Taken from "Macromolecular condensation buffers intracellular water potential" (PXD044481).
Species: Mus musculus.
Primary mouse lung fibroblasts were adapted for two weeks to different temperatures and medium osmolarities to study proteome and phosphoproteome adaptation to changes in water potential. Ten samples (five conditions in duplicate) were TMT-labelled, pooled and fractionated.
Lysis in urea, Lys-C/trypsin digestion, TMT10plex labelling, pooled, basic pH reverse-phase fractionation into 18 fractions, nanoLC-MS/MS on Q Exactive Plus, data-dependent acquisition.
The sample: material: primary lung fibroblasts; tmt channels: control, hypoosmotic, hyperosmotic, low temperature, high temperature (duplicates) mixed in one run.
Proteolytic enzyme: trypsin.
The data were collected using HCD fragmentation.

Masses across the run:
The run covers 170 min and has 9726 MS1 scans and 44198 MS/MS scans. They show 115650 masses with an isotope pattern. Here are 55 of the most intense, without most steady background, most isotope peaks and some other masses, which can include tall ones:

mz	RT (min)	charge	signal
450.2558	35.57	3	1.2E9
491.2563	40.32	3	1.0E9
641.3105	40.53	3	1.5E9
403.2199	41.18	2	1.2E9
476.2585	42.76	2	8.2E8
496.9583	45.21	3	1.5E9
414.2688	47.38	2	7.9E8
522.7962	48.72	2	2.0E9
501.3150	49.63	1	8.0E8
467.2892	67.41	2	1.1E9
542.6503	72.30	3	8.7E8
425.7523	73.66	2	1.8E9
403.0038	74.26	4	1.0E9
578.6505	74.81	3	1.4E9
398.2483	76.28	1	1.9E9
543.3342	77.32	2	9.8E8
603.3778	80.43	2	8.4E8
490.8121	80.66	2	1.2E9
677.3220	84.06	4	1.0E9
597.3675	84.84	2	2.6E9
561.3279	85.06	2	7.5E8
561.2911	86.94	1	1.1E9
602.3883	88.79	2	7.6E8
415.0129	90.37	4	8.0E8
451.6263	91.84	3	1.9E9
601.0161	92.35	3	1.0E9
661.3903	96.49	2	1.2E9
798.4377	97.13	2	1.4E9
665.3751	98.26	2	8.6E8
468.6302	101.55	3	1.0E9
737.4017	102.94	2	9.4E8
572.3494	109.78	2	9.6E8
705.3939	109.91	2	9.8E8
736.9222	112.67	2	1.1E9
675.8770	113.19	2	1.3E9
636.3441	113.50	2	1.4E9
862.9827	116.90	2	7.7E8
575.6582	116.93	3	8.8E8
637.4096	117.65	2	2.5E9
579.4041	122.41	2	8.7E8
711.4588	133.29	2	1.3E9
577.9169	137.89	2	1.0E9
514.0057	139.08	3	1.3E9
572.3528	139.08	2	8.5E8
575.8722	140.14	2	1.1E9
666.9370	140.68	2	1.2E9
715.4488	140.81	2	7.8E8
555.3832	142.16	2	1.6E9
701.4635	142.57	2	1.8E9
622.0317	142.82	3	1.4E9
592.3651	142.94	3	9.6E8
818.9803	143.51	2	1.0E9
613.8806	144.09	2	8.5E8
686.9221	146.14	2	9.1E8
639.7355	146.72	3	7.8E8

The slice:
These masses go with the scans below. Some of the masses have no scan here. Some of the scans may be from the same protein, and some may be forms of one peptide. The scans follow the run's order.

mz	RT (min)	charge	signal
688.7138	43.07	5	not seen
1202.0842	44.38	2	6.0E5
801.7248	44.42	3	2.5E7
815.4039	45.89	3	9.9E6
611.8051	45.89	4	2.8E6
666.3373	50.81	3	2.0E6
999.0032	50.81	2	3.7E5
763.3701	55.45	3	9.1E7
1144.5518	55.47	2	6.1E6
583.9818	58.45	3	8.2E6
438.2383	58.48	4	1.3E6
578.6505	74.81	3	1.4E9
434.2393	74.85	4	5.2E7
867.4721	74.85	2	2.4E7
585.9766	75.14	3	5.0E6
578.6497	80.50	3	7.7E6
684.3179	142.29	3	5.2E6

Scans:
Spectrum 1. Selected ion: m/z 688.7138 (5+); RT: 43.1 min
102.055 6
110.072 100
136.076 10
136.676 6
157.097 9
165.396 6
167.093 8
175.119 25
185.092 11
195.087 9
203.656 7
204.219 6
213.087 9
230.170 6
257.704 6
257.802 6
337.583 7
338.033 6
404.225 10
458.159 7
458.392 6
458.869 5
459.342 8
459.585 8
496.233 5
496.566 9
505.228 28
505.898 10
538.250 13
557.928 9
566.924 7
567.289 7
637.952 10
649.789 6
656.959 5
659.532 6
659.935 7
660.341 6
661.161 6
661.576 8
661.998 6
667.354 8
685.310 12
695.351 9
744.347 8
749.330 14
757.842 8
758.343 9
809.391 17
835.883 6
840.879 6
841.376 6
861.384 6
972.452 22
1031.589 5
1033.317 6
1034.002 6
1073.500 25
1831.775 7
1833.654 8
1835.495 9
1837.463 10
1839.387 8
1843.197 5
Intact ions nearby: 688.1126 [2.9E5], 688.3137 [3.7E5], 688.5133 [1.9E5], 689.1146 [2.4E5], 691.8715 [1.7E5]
Best candidate: (tmt)-C(cam)DNC(cam)RRPGAAEPSPDGTTGHTYNQYTQR picked at isotope +1
P(correct): 0.80
Alternatives: (tmt)-C(cam)DN(deam)C(cam)RRPGAAEPSPDGTTGHTYNQYTQR [0.10]
The 1 Da shift has two readings: isotope or deamidation.
Protein: Fibronectin (Fn1, P11276)
Peak identities for the first candidate:
110.072	immonium H
505.228	b2
175.119	y1
1073.500	y8
972.452	y7
809.391	y6
136.076	immonium Y
404.225	y3
695.351	y5
567.289	y4
230.170	whole tag
102.055	immonium E
861.384	y15-NH3^2

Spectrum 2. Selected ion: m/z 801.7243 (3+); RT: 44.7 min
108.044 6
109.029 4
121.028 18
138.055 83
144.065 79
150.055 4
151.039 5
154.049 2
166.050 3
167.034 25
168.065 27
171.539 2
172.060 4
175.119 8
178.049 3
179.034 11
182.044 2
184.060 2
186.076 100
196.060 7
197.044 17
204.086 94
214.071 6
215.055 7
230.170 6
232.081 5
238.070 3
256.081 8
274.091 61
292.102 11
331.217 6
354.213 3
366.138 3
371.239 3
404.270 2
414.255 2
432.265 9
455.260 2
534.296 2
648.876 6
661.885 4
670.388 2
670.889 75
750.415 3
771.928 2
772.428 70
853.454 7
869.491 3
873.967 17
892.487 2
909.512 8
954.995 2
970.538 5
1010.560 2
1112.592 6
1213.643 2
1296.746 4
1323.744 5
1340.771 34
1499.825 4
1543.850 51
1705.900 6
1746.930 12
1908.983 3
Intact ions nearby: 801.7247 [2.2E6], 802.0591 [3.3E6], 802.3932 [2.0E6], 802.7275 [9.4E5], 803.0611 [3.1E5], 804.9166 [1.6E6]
Best candidate: (tmt)-TTPPTAATPVR and O-linked sugar of composition HexNAc3Hex1NeuAc1 (+1062.386 Da), position not fixed by the fragments
P(correct): 0.90
Protein: Fibronectin (Fn1, P11276)
Peak identities:
186.076	HexNAc-H2O oxonium
204.086	HexNAc oxonium
138.055	HexNAc fragment oxonium
144.065	HexNAc fragment oxonium
670.889	Y0^2
772.428	Y1^2
274.091	NeuAc-H2O oxonium
1543.850	Y1
1340.771	Y0
168.065	HexNAc-2H2O oxonium
292.102	NeuAc oxonium
432.265	b2
909.512	y9
175.119	y1
331.217	b1
230.170	whole tag
970.538	b8
354.213	y3-NH3
371.239	y3
366.138	HexHexNAc oxonium
869.491	b7
414.255	b2-H2O
1010.560	y10
892.487	y9-NH3
455.260	y9^2
404.270	a2

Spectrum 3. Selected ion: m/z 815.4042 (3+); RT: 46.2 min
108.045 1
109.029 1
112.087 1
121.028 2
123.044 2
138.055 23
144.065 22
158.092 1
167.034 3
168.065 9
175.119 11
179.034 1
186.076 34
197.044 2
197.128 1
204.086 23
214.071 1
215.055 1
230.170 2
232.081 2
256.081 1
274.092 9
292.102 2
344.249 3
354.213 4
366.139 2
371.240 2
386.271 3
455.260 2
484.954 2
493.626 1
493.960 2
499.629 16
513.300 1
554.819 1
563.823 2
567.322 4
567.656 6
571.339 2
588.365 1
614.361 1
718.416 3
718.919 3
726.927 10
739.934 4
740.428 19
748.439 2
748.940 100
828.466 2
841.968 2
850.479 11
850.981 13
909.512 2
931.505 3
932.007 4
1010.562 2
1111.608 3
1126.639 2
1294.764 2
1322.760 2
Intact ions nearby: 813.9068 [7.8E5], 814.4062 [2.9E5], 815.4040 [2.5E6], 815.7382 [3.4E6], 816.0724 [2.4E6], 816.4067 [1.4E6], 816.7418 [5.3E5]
Best candidate: (tmt)-RTTPPTAATPVR, carrying O-linked sugar of composition HexNAc1Hex1NeuAc2 (+947.323 Da) at an undetermined site
P(correct): 0.90
Protein: Fibronectin (Fn1, P11276)
Peak identities:
748.940	Y0^2
186.076	HexNAc-H2O oxonium
204.086	HexNAc oxonium
138.055	HexNAc fragment oxonium
144.065	HexNAc fragment oxonium
499.629	Y0^3
850.981	Y1^2 iso1
175.119	y1
850.479	Y1^2
274.092	NeuAc-H2O oxonium
168.065	HexNAc-2H2O oxonium
567.656	Y1^3 iso1
354.213	y3-NH3
567.322	Y1^3
386.271	b1
1111.608	y11
909.512	y9
292.102	NeuAc oxonium
563.823	b9^2
1322.760	b11
366.139	HexHexNAc oxonium
371.240	y3
1126.639	b9
1294.764	a11
571.339	b3-NH3
230.170	whole tag
455.260	y9^2
1010.562	y10
513.300	b8^2
614.361	y6
112.087	immonium R-NH3
197.128	PV internal
554.819	b9-H2O^2
588.365	b3
158.092	y1-NH3

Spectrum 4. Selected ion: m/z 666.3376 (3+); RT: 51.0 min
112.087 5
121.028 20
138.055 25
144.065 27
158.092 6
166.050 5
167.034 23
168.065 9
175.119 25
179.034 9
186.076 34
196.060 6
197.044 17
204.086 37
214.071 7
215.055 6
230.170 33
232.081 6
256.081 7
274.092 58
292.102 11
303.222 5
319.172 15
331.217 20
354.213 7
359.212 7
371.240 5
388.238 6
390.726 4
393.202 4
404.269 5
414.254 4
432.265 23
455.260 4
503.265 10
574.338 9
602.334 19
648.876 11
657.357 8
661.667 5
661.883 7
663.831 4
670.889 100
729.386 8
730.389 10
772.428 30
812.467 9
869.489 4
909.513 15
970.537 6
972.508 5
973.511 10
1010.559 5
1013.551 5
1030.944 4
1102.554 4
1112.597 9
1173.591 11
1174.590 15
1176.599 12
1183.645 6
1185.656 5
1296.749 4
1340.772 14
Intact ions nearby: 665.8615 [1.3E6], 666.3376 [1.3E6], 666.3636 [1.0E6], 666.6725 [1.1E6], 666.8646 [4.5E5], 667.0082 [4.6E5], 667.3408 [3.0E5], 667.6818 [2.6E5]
Best candidate: (tmt)-TTPPTAATPVR + O-linked sugar of composition HexNAc1Hex1NeuAc1 (+656.228 Da) (site open)
P(correct): 0.90
Protein: Fibronectin (Fn1, P11276)
Peak identities:
670.889	Y0^2
274.092	NeuAc-H2O oxonium
204.086	HexNAc oxonium
186.076	HexNAc-H2O oxonium
230.170	whole tag
772.428	Y1^2
144.065	HexNAc fragment oxonium
175.119	y1
138.055	HexNAc fragment oxonium
432.265	b2
331.217	b1
909.513	y9
1340.772	Y0
292.102	NeuAc oxonium
168.065	HexNAc-2H2O oxonium
812.467	y8
354.213	y3-NH3
970.537	b8
158.092	y1-NH3
404.269	a2
1010.559	y10
371.240	y3
303.222	a1
112.087	immonium R-NH3
455.260	y9^2
869.489	b7
414.254	b2-H2O

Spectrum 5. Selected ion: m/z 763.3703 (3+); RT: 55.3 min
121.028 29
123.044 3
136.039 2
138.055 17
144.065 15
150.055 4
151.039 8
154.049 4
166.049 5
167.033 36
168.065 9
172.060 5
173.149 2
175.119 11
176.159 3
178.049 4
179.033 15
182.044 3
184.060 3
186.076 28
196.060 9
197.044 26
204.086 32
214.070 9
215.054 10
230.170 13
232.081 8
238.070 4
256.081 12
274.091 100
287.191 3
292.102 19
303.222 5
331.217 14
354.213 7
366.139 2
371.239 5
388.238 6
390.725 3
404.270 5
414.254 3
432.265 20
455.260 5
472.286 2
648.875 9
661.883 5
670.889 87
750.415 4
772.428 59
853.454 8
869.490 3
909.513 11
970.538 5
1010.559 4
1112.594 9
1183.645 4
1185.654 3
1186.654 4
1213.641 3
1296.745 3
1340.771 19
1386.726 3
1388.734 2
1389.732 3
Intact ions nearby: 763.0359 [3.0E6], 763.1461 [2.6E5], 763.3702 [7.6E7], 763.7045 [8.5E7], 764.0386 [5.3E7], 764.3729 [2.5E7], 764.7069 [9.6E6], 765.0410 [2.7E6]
Best candidate: (tmt)-TTPPTAATPVR, carrying O-linked sugar of composition HexNAc1Hex1NeuAc2 (+947.323 Da) at an undetermined site
P(correct): 0.90
Protein: Fibronectin (Fn1, P11276)
Peak identities:
274.091	NeuAc-H2O oxonium
670.889	Y0^2
772.428	Y1^2
204.086	HexNAc oxonium
186.076	HexNAc-H2O oxonium
432.265	b2
1340.771	Y0
292.102	NeuAc oxonium
138.055	HexNAc fragment oxonium
144.065	HexNAc fragment oxonium
331.217	b1
230.170	whole tag
909.513	y9
175.119	y1
168.065	HexNAc-2H2O oxonium
354.213	y3-NH3
404.270	a2
970.538	b8
455.260	y9^2
303.222	a1
371.239	y3
1010.559	y10
414.254	b2-H2O
869.490	b7
366.139	HexHexNAc oxonium
472.286	y4

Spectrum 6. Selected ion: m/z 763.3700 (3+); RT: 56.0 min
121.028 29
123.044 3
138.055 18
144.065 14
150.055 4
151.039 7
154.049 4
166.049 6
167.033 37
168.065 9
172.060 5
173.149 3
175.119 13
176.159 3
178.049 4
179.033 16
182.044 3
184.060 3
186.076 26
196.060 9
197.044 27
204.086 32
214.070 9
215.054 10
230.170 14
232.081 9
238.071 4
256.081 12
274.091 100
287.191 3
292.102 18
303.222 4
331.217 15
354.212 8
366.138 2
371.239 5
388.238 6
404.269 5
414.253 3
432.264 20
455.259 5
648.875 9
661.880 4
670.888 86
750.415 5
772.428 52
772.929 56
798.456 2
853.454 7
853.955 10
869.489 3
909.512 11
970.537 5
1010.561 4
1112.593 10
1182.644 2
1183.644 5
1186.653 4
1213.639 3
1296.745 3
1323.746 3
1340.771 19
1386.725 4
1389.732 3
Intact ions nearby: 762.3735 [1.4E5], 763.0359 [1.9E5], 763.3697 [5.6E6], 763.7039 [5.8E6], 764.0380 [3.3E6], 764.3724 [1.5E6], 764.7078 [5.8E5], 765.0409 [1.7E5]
Best candidate: (tmt)-TTPPTAATPVR + O-linked sugar of composition HexNAc1Hex1NeuAc2 (+947.323 Da) (site open)
P(correct): 0.90
Protein: Fibronectin (Fn1, P11276)
Peak identities:
274.091	NeuAc-H2O oxonium
670.888	Y0^2
772.929	Y1^2 iso1
772.428	Y1^2
204.086	HexNAc oxonium
186.076	HexNAc-H2O oxonium
432.264	b2
1340.771	Y0
292.102	NeuAc oxonium
138.055	HexNAc fragment oxonium
331.217	b1
144.065	HexNAc fragment oxonium
230.170	whole tag
175.119	y1
909.512	y9
168.065	HexNAc-2H2O oxonium
354.212	y3-NH3
970.537	b8
404.269	a2
455.259	y9^2
371.239	y3
303.222	a1
1010.561	y10
869.489	b7
414.253	b2-H2O
798.456	b6
366.138	HexHexNAc oxonium

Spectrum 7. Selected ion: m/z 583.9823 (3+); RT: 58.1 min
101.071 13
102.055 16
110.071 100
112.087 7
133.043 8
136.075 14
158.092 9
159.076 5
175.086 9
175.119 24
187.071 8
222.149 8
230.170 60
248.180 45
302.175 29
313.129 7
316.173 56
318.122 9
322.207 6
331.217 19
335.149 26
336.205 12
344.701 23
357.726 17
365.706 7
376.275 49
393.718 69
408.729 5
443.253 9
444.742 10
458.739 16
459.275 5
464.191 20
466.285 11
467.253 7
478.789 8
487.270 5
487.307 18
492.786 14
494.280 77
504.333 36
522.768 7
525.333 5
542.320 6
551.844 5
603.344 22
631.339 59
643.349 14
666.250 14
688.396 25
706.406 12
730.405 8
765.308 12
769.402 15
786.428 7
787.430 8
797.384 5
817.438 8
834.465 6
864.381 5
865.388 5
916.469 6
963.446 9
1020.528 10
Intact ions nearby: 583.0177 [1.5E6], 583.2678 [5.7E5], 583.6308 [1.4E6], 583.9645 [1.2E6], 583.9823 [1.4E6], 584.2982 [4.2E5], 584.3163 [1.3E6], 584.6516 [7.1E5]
Best candidate: (tmt)-TYHVGEQW(ox)QK(tmt)
P(correct): 0.90
Protein: Fibronectin (Fn1, P11276)
Peak identities:
110.071	immonium H
494.280	b2
230.170	whole tag
631.339	b3
316.173	b3^2
376.275	y1
504.333	y2
688.396	y3-H2O
603.344	a3
331.217	b1
487.307	y2-NH3
458.739	b6^2
102.055	immonium E
136.075	immonium Y
101.071	immonium Q
706.406	y3
466.285	a2
1020.528	y6
787.430	b5
730.405	b4
817.438	y4-NH3
187.071	GE internal
365.706	b4^2
522.768	b7^2
916.469	b6
834.465	y4
159.076	GE-CO internal

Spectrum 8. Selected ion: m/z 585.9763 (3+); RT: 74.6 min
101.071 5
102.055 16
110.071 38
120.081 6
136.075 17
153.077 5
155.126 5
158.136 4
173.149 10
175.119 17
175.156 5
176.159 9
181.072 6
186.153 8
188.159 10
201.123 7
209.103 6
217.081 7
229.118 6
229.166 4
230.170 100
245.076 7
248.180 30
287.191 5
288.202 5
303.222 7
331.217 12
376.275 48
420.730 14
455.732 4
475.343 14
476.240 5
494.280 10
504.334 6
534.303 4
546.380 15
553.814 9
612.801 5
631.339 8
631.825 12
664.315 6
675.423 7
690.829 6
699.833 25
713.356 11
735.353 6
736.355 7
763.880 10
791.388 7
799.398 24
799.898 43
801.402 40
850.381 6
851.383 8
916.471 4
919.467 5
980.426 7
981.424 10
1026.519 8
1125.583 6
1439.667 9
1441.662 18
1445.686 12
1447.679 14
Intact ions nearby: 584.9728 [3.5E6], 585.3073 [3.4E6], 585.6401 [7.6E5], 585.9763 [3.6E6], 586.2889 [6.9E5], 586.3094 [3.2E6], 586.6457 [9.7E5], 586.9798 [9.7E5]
Best candidate: unidentified

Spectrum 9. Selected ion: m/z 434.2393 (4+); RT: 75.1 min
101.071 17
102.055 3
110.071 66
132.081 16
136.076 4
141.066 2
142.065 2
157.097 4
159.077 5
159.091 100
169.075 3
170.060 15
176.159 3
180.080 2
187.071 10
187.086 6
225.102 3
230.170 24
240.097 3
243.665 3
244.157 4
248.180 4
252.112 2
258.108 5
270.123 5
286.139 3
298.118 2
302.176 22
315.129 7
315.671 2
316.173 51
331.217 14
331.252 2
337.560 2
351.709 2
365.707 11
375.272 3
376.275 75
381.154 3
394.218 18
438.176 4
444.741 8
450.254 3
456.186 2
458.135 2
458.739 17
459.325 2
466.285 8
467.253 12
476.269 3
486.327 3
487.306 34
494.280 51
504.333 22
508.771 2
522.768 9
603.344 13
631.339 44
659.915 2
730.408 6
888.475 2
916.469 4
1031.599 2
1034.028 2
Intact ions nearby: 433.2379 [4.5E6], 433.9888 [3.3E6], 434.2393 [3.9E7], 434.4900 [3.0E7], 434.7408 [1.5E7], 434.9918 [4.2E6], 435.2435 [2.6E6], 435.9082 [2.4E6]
Relative to scan 7, this peptide measures about 16.00 Da lighter. Recurring here: scan 7's b3^2, b4, b4^2, b6, b6^2, b7^2, y1 and y2.
Best candidate: (tmt)-TYHVGEQWQK(tmt)
P(correct): 0.99
Protein: Fibronectin (Fn1, P11276)
Peak identities:
159.091	immonium W
376.275	y1
110.071	immonium H
316.173	b3^2
494.280	b2
631.339	b3
487.306	y2-NH3
230.170	whole tag
504.333	y2
394.218	b5^2
458.739	b6^2
101.071	immonium Q
331.217	b1
603.344	a3
365.707	b4^2
187.071	GE internal
522.768	b7^2
466.285	a2
315.129	GEQ internal
730.408	b4
159.077	GE-CO internal
258.108	EQ internal
916.469	b6
136.076	immonium Y
157.097	VG internal
244.157	y2-NH3^2
102.055	immonium E
476.269	b2-H2O
240.097	EQ-H2O internal
286.139	VGE internal
888.475	a6

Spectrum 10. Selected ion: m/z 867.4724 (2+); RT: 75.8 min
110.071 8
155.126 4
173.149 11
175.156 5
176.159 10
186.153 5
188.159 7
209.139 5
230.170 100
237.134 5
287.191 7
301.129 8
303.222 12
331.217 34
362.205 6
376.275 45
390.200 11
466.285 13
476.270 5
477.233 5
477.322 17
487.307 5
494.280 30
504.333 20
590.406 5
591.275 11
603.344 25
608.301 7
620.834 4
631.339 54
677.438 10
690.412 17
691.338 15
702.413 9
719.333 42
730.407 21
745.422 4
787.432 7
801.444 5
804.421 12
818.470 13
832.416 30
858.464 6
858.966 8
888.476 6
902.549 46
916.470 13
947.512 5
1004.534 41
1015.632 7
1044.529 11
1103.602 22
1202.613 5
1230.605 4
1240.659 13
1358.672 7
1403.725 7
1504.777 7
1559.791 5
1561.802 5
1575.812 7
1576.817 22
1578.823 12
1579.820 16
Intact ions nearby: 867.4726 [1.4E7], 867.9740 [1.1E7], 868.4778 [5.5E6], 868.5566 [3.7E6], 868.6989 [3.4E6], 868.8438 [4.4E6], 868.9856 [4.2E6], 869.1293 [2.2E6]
The same neutral mass as scan 9, at another charge. Shared peaks include scan 9's b1, b2, b3, b4, b6, y1 and y2.
Best candidate: (tmt)-TYHVGEQWQK(tmt)
P(correct): 0.99
Protein: Fibronectin (Fn1, P11276)
Peak identities:
230.170	whole tag
631.339	b3
376.275	y1
1004.534	y6
331.217	b1
494.280	b2
603.344	a3
1103.602	y7
730.407	b4
504.333	y2
690.412	y3
466.285	a2
818.470	y4
1240.659	y8
916.470	b6
303.222	a1
1044.529	b7
702.413	a4
301.129	YH internal
110.071	immonium H
858.966	precursor-H2O^2 iso1
1403.725	y9
787.432	b5
1358.672	b9
858.464	precursor-H2O^2
888.476	a6
801.444	y4-NH3
947.512	y5
237.134	HV internal
209.139	HV-CO internal
1202.613	a8
476.270	b2-H2O
487.307	y2-NH3
620.834	y8^2
1230.605	b8

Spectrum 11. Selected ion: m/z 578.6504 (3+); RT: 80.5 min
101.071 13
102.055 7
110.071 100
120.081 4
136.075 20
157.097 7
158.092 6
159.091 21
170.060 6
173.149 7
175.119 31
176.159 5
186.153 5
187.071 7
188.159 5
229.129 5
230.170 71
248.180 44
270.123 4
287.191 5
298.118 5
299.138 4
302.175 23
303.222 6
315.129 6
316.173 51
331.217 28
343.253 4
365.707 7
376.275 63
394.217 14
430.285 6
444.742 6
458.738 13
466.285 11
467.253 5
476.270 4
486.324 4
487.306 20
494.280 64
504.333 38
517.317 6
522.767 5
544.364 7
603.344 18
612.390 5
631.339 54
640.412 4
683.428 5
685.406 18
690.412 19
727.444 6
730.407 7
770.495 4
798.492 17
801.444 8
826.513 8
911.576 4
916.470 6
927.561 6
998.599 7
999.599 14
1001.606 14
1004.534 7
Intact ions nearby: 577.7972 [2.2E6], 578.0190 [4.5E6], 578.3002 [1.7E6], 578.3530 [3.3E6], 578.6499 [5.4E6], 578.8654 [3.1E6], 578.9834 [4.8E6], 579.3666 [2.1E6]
The same neutral mass as scan 10, at another charge, but 5 min later. The peaks in common include that scan's b2, b3, b4, b6, y1, y2, y3 and y6.
Best candidate: (tmt)-TYHVGEQWQK(tmt)
P(correct): 0.99
Protein: Fibronectin (Fn1, P11276)
Peak identities:
110.071	immonium H
230.170	whole tag
494.280	b2
376.275	y1
631.339	b3
316.173	b3^2
504.333	y2
331.217	b1
159.091	immonium W
136.075	immonium Y
487.306	y2-NH3
690.412	y3
603.344	a3
394.217	b5^2
101.071	immonium Q
458.738	b6^2
466.285	a2
801.444	y4-NH3
365.707	b4^2
730.407	b4
102.055	immonium E
187.071	GE internal
157.097	VG internal
1004.534	y6
303.222	a1
916.470	b6
315.129	GEQ internal
522.767	b7^2
476.270	b2-H2O
486.324	y2-H2O

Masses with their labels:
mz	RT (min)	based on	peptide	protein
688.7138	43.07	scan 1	(tmt)-C(cam)DNC(cam)RRPGAAEPSPDGTTGHTYNQYTQR picked at isotope +1 (uncertain)	Fn1
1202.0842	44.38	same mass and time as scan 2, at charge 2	(tmt)-TTPPTAATPVR + O-linked sugar of composition HexNAc3Hex1NeuAc1 (+1062.386 Da) (site open)	Fn1
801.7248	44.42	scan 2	(tmt)-TTPPTAATPVR and O-linked sugar of composition HexNAc3Hex1NeuAc1 (+1062.386 Da), position not fixed by the fragments	Fn1
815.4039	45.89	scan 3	(tmt)-RTTPPTAATPVR with O-linked sugar of composition HexNAc1Hex1NeuAc2 (+947.323 Da); the site is not settled	Fn1
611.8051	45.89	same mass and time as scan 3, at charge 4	(tmt)-RTTPPTAATPVR + O-linked sugar of composition HexNAc1Hex1NeuAc2 (+947.323 Da) (site open)	Fn1
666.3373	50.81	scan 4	(tmt)-TTPPTAATPVR, carrying O-linked sugar of composition HexNAc1Hex1NeuAc1 (+656.228 Da) at an undetermined site	Fn1
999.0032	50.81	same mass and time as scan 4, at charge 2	(tmt)-TTPPTAATPVR plus O-linked sugar of composition HexNAc1Hex1NeuAc1 (+656.228 Da), site not determined	Fn1
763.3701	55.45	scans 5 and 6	(tmt)-TTPPTAATPVR with O-linked sugar of composition HexNAc1Hex1NeuAc2 (+947.323 Da); the site is not settled	Fn1
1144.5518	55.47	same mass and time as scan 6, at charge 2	(tmt)-TTPPTAATPVR + O-linked sugar of composition HexNAc1Hex1NeuAc2 (+947.323 Da) (site open)	Fn1
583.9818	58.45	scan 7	(tmt)-TYHVGEQW(ox)QK(tmt)	Fn1
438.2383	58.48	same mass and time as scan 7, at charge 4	(tmt)-TYHVGEQW(ox)QK(tmt)	Fn1
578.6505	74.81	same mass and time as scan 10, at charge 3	(tmt)-TYHVGEQWQK(tmt)	Fn1
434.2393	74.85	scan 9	(tmt)-TYHVGEQWQK(tmt)	Fn1
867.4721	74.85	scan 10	(tmt)-TYHVGEQWQK(tmt)	Fn1
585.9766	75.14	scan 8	no label	-
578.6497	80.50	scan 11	(tmt)-TYHVGEQWQK(tmt)	Fn1
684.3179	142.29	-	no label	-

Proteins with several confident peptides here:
- Scans 1, 2, 3, 4, 5, 6, 7, 9, 10 and 11: 4 peptides of Fibronectin (Fn1, P11276). These scans cover residues 2149-2160, 2391-2400 and 2420-2447 of its 2477 residues.